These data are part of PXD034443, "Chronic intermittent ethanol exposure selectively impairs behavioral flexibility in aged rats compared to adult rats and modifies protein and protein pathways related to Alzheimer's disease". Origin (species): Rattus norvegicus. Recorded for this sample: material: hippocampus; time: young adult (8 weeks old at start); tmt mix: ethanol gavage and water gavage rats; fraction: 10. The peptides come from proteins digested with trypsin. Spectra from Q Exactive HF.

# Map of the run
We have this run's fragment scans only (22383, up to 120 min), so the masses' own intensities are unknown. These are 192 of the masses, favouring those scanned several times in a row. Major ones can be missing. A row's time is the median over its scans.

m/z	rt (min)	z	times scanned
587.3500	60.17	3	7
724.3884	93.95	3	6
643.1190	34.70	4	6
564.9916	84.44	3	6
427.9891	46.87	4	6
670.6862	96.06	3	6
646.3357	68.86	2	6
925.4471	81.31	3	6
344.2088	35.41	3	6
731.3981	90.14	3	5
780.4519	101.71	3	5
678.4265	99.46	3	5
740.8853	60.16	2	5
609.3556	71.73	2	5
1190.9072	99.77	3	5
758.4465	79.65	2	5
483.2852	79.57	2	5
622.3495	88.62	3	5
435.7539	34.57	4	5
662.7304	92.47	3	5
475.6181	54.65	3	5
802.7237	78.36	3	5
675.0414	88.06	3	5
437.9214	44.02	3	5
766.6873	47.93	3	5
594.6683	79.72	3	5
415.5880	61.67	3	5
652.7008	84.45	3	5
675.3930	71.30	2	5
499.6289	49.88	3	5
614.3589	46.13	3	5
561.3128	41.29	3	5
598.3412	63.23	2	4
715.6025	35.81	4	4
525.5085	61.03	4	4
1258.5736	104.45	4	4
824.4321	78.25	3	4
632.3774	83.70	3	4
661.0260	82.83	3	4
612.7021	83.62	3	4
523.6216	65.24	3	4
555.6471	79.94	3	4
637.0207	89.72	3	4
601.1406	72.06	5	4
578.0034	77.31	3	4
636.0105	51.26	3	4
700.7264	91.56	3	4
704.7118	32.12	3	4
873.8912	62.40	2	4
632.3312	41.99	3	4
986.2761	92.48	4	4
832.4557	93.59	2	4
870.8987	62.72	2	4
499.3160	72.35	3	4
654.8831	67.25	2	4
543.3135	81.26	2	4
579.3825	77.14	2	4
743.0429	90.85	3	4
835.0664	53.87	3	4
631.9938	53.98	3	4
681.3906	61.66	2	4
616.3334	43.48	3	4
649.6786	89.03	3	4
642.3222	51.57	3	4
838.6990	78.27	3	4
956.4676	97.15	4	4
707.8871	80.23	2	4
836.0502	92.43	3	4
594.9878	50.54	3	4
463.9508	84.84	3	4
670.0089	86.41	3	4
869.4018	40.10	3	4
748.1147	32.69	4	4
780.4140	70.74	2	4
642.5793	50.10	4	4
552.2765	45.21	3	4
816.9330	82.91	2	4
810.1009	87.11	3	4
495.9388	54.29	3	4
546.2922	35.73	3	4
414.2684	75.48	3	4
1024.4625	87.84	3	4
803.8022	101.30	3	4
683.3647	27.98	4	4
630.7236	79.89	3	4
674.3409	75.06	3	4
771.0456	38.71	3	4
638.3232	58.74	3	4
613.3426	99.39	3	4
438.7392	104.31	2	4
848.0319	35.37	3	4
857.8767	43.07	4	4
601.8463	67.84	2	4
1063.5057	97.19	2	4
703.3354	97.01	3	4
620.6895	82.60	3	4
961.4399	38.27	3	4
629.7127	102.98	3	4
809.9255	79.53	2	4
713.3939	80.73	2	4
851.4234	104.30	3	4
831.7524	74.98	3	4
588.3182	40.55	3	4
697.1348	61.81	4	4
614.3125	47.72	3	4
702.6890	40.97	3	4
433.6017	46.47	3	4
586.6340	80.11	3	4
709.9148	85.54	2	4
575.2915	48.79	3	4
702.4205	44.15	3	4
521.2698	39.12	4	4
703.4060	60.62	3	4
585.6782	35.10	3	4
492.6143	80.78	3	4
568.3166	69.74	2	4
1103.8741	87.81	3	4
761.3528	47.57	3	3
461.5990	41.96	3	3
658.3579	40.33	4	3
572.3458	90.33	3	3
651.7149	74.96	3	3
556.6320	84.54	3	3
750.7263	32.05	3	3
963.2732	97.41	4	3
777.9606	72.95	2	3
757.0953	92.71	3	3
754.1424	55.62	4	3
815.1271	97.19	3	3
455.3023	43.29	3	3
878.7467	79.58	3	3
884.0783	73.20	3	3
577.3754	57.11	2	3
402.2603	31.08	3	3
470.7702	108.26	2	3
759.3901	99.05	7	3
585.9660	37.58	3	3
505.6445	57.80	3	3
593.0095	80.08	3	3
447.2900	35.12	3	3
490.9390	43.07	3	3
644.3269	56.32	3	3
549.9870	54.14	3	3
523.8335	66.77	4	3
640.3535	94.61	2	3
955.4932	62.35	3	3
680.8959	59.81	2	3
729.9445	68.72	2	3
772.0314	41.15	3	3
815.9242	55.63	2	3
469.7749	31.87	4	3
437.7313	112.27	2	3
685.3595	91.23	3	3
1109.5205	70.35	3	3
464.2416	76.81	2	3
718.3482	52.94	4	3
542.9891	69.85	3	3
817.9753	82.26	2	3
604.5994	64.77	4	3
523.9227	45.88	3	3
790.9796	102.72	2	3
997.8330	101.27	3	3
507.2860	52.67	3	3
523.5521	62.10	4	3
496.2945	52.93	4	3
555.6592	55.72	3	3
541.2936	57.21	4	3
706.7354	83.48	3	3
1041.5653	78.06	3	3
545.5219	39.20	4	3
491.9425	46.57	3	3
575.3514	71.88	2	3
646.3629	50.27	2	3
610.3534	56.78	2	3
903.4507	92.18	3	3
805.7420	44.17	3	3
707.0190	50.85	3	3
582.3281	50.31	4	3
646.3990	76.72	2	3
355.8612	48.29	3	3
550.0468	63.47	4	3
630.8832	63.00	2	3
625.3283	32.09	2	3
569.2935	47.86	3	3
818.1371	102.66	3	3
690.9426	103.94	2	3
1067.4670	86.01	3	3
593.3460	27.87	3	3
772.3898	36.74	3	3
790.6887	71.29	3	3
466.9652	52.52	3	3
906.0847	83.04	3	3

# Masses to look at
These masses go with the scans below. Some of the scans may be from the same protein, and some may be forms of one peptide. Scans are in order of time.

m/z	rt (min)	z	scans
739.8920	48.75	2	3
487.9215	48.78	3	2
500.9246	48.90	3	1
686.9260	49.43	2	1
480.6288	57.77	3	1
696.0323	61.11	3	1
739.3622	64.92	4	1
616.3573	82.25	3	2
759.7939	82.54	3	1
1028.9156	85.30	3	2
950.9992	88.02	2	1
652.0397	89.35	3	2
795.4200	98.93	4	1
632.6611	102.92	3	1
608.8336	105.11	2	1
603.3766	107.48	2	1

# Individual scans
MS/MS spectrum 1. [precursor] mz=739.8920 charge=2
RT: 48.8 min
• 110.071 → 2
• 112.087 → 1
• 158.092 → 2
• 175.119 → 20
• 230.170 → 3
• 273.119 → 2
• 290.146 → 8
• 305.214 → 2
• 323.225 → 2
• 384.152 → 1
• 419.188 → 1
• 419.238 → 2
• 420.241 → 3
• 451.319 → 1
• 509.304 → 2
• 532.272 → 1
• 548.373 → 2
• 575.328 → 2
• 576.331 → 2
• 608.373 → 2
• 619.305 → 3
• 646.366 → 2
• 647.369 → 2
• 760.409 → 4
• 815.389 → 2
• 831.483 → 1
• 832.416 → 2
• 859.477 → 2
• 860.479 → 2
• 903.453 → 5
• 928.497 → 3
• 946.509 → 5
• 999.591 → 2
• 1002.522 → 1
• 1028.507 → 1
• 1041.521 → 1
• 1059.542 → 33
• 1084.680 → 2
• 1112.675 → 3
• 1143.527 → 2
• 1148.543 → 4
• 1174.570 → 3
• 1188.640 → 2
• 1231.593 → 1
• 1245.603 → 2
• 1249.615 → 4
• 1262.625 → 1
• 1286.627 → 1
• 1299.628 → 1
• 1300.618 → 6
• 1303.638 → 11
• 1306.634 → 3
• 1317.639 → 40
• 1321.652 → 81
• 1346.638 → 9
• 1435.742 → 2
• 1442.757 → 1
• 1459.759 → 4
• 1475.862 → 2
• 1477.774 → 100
Interpreted peaks:
175.119: y1
290.146: y2
419.188: y3
532.272: y4
619.305: y5
832.416: y7
903.453: y8
1002.522: y9
1059.542: y10
420.241: b1
576.331: b3
647.369: b4
860.479: b6
158.092: y1-NH3
273.119: y2-NH3
815.389: y7-NH3
112.087: imm(R-NH3)
305.214: whole tag
Sequence: (tmtpro)-DGVANVSIEDR
How sure: confident

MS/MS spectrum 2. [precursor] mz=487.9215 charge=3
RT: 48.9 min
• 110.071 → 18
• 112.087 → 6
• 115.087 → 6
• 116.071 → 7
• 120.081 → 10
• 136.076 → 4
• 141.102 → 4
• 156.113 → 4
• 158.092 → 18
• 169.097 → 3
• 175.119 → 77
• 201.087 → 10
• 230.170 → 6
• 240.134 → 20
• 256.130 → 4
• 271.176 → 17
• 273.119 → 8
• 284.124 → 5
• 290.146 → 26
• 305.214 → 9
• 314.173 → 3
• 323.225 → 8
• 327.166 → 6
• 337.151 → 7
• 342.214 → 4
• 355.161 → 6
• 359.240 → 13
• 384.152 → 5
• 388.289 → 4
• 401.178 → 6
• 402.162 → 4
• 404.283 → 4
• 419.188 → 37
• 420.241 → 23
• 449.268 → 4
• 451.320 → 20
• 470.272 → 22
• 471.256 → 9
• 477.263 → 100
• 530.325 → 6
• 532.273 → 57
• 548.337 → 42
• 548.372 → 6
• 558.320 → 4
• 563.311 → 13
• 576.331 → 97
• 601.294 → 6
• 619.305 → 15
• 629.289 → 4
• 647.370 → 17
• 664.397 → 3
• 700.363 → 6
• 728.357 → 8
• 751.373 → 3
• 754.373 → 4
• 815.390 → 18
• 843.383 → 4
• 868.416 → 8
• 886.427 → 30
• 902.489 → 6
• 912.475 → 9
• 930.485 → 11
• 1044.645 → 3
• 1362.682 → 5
Relative to scan 1, this peptide measures about 17.03 Da lighter. The peaks in common include that scan's b1, b3, b4, y1, y2, y3, y4 and y5. Moved by the same mass: that scan's y7 to 815.390, y8 to 886.427.
Interpreted peaks:
175.119: y1
290.146: y2
419.188: y3
532.273: y4
619.305: y5
815.390: y7
886.427: y8
420.241: b1
477.263: b2
576.331: b3
647.370: b4
930.485: b7
158.092: y1-NH3
273.119: y2-NH3
401.178: y3-H2O
402.162: y3-NH3
601.294: y5-H2O
700.363: y6-H2O
868.416: y8-H2O
558.320: b3-H2O
912.475: b7-H2O
449.268: a2
548.337: a3
902.489: a7
284.124: internal N(-nh3)VS
355.161: internal AN(-nh3)VS
112.087: imm(R-NH3)
305.214: whole tag
Sequence: (tmtpro)-DGVAN(-nh3)VSIEDR
How sure: likely

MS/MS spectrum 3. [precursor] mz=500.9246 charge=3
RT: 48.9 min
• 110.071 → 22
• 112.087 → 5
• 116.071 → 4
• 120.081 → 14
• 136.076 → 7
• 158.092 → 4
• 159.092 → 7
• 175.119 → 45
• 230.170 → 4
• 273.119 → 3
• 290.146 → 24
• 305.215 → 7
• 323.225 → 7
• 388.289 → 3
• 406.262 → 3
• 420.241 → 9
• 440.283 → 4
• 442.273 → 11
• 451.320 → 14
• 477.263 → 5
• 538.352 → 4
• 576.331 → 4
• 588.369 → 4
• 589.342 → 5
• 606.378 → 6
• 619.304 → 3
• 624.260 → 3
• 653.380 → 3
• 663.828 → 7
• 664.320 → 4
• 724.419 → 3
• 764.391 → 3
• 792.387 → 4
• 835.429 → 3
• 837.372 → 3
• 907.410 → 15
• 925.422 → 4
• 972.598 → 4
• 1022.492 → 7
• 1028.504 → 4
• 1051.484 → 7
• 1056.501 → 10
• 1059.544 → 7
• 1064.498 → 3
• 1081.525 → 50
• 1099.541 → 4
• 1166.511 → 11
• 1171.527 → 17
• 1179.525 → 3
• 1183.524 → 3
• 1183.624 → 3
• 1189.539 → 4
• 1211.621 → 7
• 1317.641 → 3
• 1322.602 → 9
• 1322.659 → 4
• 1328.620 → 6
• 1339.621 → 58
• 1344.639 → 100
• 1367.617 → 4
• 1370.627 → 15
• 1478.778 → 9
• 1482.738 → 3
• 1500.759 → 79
Compared with scan 1, the neutral mass is about 21.98 Da heavier. Shared peaks include that scan's b1, b3, y1 and y2. Shifted by that mass: scan 1's y10 to 1081.525.
Interpreted peaks:
175.119: y1
290.146: y2
1081.525: y10
420.241: b1
477.263: b2
576.331: b3
1211.621: b9
158.092: y1-NH3
273.119: y2-NH3
624.260: y5-NH3
837.372: y7-NH3
1064.498: y10-NH3
1183.624: a9
1500.759: parent
112.087: imm(R-NH3)
305.215: whole tag
Sequence: (tmtpro)-DGVANVSIEDR with a sodium ion in place of a proton (+21.982 Da) (unlocalised)
How sure: probable

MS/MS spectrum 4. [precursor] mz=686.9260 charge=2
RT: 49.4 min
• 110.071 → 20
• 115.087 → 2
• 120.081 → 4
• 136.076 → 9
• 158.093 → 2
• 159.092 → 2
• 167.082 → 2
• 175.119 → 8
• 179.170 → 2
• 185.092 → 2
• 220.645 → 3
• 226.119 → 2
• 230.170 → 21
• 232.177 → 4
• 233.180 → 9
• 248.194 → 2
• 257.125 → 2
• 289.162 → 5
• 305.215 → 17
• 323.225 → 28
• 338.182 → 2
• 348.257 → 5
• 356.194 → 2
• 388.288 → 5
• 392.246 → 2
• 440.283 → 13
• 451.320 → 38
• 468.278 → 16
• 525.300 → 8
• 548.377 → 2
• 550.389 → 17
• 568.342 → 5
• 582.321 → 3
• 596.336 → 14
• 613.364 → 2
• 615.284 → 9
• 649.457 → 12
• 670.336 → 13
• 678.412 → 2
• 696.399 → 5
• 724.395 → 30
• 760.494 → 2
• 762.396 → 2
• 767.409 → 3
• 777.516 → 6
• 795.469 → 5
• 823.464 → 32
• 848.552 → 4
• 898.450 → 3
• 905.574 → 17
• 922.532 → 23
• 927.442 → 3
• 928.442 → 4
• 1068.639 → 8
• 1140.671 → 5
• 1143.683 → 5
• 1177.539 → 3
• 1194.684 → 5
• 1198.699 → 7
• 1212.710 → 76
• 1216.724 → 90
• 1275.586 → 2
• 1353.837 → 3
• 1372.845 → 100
Interpreted peaks:
451.320: y1
550.389: y2
649.457: y3
777.516: y4
848.552: y5
905.574: y6
468.278: b1
525.300: b2
596.336: b3
724.395: b4
823.464: b5
922.532: b6
760.494: y4-NH3
440.283: a1
568.342: a3
696.399: a4
795.469: a5
678.412: parent-NH3++
1372.845: parent
257.125: internal GAQ
356.194: internal GAQV
136.076: imm(Y)
305.215: whole tag
Sequence: (tmtpro)-YGAQVVK(tmtpro)
How sure: confident

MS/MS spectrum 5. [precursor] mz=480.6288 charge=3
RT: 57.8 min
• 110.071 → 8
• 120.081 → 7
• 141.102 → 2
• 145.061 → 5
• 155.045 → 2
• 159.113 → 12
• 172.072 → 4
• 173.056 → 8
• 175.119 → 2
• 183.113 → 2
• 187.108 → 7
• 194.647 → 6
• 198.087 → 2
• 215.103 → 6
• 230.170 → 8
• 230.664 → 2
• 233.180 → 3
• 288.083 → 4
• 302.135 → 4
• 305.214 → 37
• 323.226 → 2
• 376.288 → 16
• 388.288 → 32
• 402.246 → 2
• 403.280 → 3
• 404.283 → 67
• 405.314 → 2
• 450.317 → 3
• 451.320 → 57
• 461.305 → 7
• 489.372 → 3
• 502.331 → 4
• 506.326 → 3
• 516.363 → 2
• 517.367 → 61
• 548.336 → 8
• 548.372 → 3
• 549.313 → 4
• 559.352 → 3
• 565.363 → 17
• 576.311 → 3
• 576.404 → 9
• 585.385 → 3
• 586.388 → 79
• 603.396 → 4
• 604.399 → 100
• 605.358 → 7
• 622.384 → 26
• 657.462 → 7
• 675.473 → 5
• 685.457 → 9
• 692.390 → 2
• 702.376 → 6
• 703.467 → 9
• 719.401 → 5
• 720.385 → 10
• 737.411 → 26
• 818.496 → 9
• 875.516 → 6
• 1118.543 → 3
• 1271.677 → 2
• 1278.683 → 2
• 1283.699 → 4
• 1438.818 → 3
Interpreted peaks:
451.320: y1
565.363: y2
622.384: y3
737.411: y4
404.283: b1
517.367: b2
604.399: b3
703.467: b4
818.496: b5
875.516: b6
548.336: y2-NH3
605.358: y3-NH3
719.401: y4-H2O
720.385: y4-NH3
586.388: b3-H2O
685.457: b4-H2O
376.288: a1
489.372: a2
576.404: a3
675.473: a4
145.061: internal DG-CO
159.113: internal SV-CO
172.072: internal GN
173.056: internal DG
187.108: internal SV
215.103: internal VD
302.135: internal SVD
305.214: whole tag
Sequence: (tmtpro)-VLSVDGNK(tmtpro)
How sure: confident

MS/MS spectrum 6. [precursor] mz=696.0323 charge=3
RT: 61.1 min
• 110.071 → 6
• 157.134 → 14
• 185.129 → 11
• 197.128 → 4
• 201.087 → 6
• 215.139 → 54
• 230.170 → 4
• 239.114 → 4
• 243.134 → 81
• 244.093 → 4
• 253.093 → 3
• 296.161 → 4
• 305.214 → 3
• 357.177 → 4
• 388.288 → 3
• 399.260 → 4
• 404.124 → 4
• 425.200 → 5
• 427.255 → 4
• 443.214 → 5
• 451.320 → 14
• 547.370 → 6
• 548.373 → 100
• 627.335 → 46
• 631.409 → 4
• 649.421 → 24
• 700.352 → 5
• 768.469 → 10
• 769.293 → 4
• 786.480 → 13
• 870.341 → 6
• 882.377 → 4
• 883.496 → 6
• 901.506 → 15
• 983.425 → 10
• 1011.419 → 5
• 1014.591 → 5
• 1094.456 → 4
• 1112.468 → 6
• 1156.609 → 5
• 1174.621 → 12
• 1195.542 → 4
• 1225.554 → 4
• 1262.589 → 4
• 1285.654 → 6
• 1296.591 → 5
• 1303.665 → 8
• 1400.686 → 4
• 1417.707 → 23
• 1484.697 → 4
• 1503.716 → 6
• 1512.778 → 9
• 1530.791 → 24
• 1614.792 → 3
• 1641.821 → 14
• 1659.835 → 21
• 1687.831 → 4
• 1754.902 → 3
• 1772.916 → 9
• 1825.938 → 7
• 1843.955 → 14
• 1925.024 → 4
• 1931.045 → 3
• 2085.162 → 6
Interpreted peaks:
451.320: y1
548.373: y2
649.421: y3
786.480: y4
901.506: y5
1014.591: y6
1174.621: y7
1303.665: y8
1417.707: y9
1530.791: y10
1659.835: y11
1772.916: y12
1843.955: y13
243.134: b2
427.255: b4
631.409: y3-H2O
768.469: y4-H2O
883.496: y5-H2O
1156.609: y7-H2O
1285.654: y8-H2O
1400.686: y9-NH3
700.352: y9-H2O++
1512.778: y10-H2O
1641.821: y11-H2O
1754.902: y12-H2O
1825.938: y13-H2O
296.161: b3-H2O
215.139: a2
399.260: a4
157.134: internal AL-CO
185.129: internal AL
201.087: internal EA
239.114: internal HT
244.093: internal NE
253.093: internal DH
357.177: internal ELN
404.124: internal NEC(cam)
443.214: internal EALE
110.071: imm(H)
305.214: whole tag
Sequence: LEALELNEC(cam)IDHTPK(tmtpro)
How sure: confident

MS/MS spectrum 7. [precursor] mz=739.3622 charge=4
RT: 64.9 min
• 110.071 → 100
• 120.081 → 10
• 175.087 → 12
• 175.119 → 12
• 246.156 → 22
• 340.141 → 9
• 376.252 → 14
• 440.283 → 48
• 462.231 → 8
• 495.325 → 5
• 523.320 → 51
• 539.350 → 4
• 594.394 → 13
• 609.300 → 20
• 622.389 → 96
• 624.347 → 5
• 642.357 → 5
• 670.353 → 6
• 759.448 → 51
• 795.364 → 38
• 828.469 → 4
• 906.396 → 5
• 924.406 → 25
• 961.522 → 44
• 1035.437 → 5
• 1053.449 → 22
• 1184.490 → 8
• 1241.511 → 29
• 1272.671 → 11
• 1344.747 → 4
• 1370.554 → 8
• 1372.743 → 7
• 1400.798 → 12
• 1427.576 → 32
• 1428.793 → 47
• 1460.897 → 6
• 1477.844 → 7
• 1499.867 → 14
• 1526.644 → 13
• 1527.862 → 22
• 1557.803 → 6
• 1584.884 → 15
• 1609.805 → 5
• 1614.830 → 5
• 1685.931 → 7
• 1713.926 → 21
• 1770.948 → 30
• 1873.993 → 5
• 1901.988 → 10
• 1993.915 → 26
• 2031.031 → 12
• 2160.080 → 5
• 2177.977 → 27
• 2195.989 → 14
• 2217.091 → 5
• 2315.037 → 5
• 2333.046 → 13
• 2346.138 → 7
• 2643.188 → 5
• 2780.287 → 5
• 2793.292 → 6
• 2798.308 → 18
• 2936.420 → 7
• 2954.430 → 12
Interpreted peaks: -
Sequence: unknown

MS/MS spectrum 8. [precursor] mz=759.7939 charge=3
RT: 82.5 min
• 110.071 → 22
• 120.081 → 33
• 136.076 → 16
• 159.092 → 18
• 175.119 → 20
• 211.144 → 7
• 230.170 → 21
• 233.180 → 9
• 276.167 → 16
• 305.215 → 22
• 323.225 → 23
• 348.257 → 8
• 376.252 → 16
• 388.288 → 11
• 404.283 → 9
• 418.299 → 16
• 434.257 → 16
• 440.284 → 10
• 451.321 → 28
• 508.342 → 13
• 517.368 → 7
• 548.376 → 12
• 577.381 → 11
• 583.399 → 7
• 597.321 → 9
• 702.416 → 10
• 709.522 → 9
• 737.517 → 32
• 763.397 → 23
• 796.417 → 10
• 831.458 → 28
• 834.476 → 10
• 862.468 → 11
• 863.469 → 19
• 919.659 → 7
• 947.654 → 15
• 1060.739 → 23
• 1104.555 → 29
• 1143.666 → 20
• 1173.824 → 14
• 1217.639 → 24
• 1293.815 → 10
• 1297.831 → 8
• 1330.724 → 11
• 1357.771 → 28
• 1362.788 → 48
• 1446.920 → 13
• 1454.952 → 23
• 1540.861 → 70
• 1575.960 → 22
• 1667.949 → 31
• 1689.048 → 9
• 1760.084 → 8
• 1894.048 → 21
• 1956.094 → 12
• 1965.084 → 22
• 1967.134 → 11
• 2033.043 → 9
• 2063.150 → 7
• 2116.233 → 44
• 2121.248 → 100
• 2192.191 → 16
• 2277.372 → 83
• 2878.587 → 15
Interpreted peaks:
175.119: y1
276.167: y2
702.416: y6
831.458: y7
1104.555: y10
1217.639: y11
1330.724: y12
1540.861: y14
737.517: b1
947.654: b3
1060.739: b4
1173.824: b5
1446.920: b8
1575.960: b9
1689.048: b10
1760.084: b11
709.522: a1
919.659: a3
2277.372: parent
305.215: whole tag
Sequence: (tmtpro)-K(tmtpro)PLLLSADELALETR
How sure: confident

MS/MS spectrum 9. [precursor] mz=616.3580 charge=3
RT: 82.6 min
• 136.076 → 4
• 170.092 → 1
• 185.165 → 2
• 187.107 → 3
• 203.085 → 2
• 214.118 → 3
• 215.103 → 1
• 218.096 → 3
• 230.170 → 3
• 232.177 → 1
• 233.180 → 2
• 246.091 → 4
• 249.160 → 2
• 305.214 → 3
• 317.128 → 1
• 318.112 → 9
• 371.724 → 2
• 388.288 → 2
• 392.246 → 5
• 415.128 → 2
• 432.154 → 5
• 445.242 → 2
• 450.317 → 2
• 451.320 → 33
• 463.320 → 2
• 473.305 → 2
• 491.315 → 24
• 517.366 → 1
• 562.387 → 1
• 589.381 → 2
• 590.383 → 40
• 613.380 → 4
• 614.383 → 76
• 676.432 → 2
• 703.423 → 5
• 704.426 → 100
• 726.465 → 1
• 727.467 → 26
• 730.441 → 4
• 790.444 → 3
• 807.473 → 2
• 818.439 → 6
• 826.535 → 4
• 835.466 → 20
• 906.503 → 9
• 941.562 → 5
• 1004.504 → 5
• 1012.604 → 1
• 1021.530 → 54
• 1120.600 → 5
Interpreted peaks:
451.320: y1
614.383: y2
727.467: y3
826.535: y4
941.562: y5
1012.604: y6
392.246: b1
491.315: b2
590.383: b3
704.426: b4
835.466: b5
906.503: b6
1021.530: b7
1120.600: b8
473.305: b2-H2O
818.439: b5-NH3
1004.504: b7-NH3
463.320: a2
562.387: a3
676.432: a4
807.473: a5
187.107: internal DV-CO
203.085: internal MA
214.118: internal VN
215.103: internal DV
218.096: internal NM-CO
246.091: internal NM
317.128: internal NMA
318.112: internal MAD
432.154: internal NMAD
136.076: imm(Y)
305.214: whole tag
Sequence: (tmtpro)-SVVNMADVIYK(tmtpro)
How sure: confident

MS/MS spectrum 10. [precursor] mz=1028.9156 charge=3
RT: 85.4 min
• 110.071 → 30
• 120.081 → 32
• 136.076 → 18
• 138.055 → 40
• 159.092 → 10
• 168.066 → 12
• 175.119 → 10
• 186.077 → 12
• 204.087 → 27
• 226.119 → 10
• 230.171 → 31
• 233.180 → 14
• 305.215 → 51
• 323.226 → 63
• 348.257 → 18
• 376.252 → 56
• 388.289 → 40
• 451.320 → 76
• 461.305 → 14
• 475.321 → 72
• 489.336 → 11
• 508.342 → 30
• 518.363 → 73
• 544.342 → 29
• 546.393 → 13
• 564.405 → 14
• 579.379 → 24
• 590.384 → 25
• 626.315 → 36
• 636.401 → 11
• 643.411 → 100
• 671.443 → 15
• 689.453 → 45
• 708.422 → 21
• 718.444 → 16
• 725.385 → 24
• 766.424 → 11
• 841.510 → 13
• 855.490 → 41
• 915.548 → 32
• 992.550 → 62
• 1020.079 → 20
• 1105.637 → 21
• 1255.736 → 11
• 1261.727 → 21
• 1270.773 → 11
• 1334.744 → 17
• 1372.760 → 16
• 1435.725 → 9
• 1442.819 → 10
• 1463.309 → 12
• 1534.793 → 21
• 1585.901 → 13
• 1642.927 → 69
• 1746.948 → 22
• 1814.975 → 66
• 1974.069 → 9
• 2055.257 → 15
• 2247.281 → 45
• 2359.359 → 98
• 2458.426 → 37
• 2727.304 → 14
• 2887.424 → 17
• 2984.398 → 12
Interpreted peaks:
451.320: y1
579.379: y2
708.422: y3
855.490: y4
992.550: y5
1105.637: y6
1261.727: y8
1585.901: y11
1642.927: y12
1814.975: y14
2247.281: y15
376.252: b1
475.321: b2
626.315: b3
725.385: b4
1270.773: b6
1442.819: b8
1372.760: y9-NH3
348.257: a1
546.393: internal LK(tmtpro)
718.444: internal LK(tmtpro)GD
110.071: imm(H)
120.081: imm(F)
305.215: whole tag
Sequence: (tmtpro)-AVC(triox)VLK(tmtpro)GDGPVQGVIHFEQK(tmtpro)
How sure: probable

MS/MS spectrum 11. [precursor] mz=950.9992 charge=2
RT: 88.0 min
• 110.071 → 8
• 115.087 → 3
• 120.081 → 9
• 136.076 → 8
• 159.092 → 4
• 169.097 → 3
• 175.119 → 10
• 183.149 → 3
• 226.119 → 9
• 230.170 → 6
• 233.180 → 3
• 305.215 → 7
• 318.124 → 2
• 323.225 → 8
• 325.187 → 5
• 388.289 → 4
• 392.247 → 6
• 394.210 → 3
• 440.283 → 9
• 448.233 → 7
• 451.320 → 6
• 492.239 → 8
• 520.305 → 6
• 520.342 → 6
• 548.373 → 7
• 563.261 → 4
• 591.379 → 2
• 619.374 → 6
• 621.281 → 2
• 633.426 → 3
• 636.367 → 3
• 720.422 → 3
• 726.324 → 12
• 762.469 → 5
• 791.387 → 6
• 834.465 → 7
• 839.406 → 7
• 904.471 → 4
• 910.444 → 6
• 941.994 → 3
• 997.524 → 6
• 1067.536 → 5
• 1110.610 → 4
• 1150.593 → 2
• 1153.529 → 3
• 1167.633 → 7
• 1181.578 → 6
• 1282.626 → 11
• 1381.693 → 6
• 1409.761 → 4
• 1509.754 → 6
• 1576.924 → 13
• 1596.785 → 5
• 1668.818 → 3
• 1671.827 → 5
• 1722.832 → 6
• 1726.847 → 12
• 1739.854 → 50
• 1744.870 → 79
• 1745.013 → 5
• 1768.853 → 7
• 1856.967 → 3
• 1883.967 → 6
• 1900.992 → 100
Interpreted peaks:
175.119: y1
492.239: y3
621.281: y4
791.387: y6
904.471: y7
1067.536: y8
1181.578: y9
1282.626: y10
1381.693: y11
1509.754: y12
392.247: b1
520.305: b2
619.374: b3
720.422: b4
834.465: b5
997.524: b6
1110.610: b7
1167.633: b8
1409.761: b10
591.379: a3
941.994: parent-H2O++
1900.992: parent
136.076: imm(Y)
159.092: imm(W)
305.215: whole tag
Sequence: (tmtpro)-SQVTNYLGIEWMR
How sure: confident

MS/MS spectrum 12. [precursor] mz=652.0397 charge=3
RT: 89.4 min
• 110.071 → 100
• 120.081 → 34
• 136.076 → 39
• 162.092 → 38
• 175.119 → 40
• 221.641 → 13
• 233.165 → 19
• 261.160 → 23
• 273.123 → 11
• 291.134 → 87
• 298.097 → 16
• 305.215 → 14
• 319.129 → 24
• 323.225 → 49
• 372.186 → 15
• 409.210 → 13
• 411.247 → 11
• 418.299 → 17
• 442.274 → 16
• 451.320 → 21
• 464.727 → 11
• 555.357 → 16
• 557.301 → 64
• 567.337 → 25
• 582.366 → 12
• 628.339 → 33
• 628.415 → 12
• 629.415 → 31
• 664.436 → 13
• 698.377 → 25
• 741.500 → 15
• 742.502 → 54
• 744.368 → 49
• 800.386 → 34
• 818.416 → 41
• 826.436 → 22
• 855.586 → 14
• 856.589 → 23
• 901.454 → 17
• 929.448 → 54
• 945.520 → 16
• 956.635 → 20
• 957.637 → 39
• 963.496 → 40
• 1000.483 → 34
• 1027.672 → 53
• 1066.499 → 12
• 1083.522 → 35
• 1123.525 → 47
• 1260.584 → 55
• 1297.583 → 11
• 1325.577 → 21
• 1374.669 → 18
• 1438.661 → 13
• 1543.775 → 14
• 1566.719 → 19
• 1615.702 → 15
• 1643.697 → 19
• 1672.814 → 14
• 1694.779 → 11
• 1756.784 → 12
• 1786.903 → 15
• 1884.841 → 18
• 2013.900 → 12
Interpreted peaks:
175.119: y1
628.415: y5
741.500: y6
442.274: b1
221.641: b1++
557.301: b2
628.339: b3
372.186: b4++
800.386: b5
464.727: b6++
110.071: imm(H)
305.215: whole tag
Sequence: (tmtpro)-HDADGQATLLNLLLR
How sure: confident

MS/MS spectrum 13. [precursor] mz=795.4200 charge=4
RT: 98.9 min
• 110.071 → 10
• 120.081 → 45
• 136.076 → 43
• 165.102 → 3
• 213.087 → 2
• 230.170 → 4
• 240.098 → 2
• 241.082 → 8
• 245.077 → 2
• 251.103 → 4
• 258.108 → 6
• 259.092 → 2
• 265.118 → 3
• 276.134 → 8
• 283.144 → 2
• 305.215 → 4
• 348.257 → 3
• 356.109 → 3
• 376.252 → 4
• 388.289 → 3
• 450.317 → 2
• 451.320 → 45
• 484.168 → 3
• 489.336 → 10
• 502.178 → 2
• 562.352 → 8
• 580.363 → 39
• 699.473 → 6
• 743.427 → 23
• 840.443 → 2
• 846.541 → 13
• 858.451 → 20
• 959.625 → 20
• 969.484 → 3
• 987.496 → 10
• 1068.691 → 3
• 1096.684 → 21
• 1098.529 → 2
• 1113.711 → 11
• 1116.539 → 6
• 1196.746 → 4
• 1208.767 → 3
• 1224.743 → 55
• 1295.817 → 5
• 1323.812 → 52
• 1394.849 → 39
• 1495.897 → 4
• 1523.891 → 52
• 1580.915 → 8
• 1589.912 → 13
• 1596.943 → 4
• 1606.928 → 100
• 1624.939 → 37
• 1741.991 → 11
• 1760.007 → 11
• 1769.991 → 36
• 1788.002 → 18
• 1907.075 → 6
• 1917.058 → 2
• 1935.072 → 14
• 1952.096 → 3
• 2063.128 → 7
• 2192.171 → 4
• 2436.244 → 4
Interpreted peaks:
451.320: y1
580.363: y2
743.427: y3
858.451: y4
987.496: y5
1116.539: y6
376.252: b1
489.336: b2
699.473: b4
846.541: b5
959.625: b6
1096.684: b7
1224.743: b8
1323.812: b9
1394.849: b10
1523.891: b11
1624.939: b12
1788.002: b13
1935.072: b14
2063.128: b15
2192.171: b16
2436.244: b18
562.352: y2-H2O
840.443: y4-H2O
969.484: y5-H2O
1098.529: y6-H2O
1606.928: b12-H2O
1769.991: b13-H2O
1917.058: b14-H2O
348.257: a1
1068.691: a7
1196.746: a8
1295.817: a9
1495.897: a11
1596.943: a12
1760.007: a13
1907.075: a14
240.098: internal QE-H2O
241.082: internal EE-H2O
245.077: internal ED
258.108: internal QE
259.092: internal EE
265.118: internal TY
276.134: internal FQ
502.178: internal QEED
110.071: imm(H)
120.081: imm(F)
136.076: imm(Y)
305.215: whole tag
Sequence: (tmtpro)-ALPLFLHQVAETYFQEEDYEK(tmtpro)
How sure: confident

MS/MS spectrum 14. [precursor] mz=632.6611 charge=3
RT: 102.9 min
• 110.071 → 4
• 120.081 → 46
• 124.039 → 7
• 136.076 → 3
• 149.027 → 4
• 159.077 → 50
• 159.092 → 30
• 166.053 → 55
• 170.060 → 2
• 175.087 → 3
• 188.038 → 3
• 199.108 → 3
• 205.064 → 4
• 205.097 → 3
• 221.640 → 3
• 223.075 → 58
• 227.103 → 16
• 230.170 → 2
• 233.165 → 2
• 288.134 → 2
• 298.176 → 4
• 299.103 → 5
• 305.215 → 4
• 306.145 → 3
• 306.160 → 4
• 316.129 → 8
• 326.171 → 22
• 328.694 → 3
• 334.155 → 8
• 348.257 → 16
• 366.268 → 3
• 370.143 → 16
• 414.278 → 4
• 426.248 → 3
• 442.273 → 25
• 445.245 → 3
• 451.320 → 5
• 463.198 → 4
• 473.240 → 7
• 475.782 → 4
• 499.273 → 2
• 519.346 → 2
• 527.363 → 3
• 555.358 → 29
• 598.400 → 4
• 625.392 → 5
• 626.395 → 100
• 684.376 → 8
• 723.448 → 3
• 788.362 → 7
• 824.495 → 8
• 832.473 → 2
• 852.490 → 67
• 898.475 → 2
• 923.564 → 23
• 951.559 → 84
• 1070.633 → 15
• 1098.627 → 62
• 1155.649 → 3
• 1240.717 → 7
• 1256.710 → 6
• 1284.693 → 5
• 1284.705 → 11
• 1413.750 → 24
Interpreted peaks:
166.053: y1
223.075: y2
370.143: y3
442.273: b1
221.640: b1++
555.358: b2
626.395: b3
723.448: b4
852.490: b5
951.559: b6
1098.627: b7
1284.705: b8
1413.750: b9
159.077: y2-CH4SO
205.064: y2-H2O
306.145: y3-CH4SO
414.278: a1
527.363: a2
598.400: a3
824.495: a5
923.564: a6
1070.633: a7
1256.710: a8
199.108: internal PE-CO
205.097: internal FG
227.103: internal PE
288.134: internal WE-CO
306.160: internal FW-CO
316.129: internal WE
326.171: internal PEV
334.155: internal FW
463.198: internal FWE
473.240: internal PEVF
788.362: internal PEVFWE
110.071: imm(H)
120.081: imm(F)
159.092: imm(W)
305.215: whole tag
Sequence: (tmtpro)-HLAPEVFWEIFGM(ox)
How sure: confident

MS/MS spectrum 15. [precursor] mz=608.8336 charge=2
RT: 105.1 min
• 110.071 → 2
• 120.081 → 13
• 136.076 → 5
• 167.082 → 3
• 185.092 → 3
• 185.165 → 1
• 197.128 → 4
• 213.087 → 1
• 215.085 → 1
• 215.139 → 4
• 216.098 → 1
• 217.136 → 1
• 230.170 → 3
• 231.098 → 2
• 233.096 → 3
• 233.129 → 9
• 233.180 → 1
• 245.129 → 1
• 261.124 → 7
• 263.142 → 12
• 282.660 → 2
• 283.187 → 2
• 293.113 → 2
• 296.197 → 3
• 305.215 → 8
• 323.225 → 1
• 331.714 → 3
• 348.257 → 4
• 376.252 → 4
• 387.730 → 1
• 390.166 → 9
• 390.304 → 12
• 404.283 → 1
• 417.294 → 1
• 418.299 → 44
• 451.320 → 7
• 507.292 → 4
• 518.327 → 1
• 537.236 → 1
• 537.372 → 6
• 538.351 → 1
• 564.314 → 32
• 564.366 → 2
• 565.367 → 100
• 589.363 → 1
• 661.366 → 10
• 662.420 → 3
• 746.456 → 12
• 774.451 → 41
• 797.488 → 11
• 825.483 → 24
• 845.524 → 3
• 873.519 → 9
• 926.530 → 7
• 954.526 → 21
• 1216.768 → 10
Interpreted peaks:
263.142: y2
418.299: b1
565.367: b2
662.420: b3
825.483: b4
954.526: b5
537.236: y4-H2O
390.304: a1
537.372: a2
797.488: a4
926.530: a5
233.129: internal PY-CO
245.129: internal FP
261.124: internal PY
293.113: internal YE
390.166: internal PYE
120.081: imm(F)
136.076: imm(Y)
305.215: whole tag
Sequence: (tmtpro)-IFPYEML
How sure: probable

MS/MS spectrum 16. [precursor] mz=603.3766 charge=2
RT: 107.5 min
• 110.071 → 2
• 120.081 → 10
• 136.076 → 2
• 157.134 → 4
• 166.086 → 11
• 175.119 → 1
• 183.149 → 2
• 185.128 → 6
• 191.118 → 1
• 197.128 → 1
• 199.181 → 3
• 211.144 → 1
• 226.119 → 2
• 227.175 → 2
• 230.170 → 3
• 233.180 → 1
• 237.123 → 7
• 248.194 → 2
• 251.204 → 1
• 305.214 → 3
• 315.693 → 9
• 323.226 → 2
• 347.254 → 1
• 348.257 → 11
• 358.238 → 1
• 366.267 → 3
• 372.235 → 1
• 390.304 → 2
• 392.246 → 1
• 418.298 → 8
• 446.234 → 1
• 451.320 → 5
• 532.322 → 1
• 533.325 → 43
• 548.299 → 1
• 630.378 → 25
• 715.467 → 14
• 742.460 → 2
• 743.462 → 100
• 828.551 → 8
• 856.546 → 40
Interpreted peaks:
166.086: y1
237.123: y2
418.298: b1
533.325: b2
630.378: b3
743.462: b4
856.546: b5
390.304: a1
715.467: a4
828.551: a5
157.134: internal IA-CO
183.149: internal PL-CO
185.128: internal IA
199.181: internal LI-CO
211.144: internal PL
227.175: internal LI
120.081: imm(F)
305.214: whole tag
Sequence: (tmtpro)-LDPLIIAF
How sure: confident

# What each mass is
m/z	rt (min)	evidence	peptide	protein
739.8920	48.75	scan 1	(tmtpro)-DGVANVSIEDR	Sod1
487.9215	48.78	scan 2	(tmtpro)-DGVAN(-nh3)VSIEDR (uncertain)	Sod1, if the peptide is right
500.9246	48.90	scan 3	(tmtpro)-DGVANVSIEDR, carrying a sodium ion in place of a proton (+21.982 Da) at an undetermined site	Sod1
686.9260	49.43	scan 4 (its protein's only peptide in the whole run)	(tmtpro)-YGAQVVK(tmtpro)	Btbd9 (rests on one peptide)
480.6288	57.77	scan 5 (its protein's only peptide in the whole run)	(tmtpro)-VLSVDGNK(tmtpro)	Supt5h (rests on one peptide)
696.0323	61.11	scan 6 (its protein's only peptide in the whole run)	LEALELNEC(cam)IDHTPK(tmtpro)	Gsto1 (rests on one peptide)
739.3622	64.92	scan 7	unassigned	-
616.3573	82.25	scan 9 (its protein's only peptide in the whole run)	(tmtpro)-SVVNMADVIYK(tmtpro)	Adam22 (rests on one peptide)
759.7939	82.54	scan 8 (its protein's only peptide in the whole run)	(tmtpro)-K(tmtpro)PLLLSADELALETR	Mfsd4a (rests on one peptide)
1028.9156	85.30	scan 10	(tmtpro)-AVC(triox)VLK(tmtpro)GDGPVQGVIHFEQK(tmtpro)	Sod1
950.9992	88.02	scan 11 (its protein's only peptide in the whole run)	(tmtpro)-SQVTNYLGIEWMR	Gatm (rests on one peptide)
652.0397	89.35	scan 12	(tmtpro)-HDADGQATLLNLLLR	Psmd3
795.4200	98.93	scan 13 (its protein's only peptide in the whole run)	(tmtpro)-ALPLFLHQVAETYFQEEDYEK(tmtpro)	Cnst (rests on one peptide)
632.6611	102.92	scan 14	(tmtpro)-HLAPEVFWEIFGM(ox)	Ablim1
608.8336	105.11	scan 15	(tmtpro)-IFPYEML	Ablim1
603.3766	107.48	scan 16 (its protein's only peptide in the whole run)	(tmtpro)-LDPLIIAF	Serpina3n (rests on one peptide)

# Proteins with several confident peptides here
- Scans 1, 3 and 10: 2 peptides of Superoxide dismutase [Cu-Zn] (Sod1, P07632). These scans cover residues 5-24 and 93-103 of its 154 residues. Scan 2 may belong here too.
- Scans 14 and 15: 2 peptides of Actin-binding LIM protein 1 (Ablim1, A0A8I5Y6A1). These scans cover residues 826-832 and 854-866 of its 889 residues.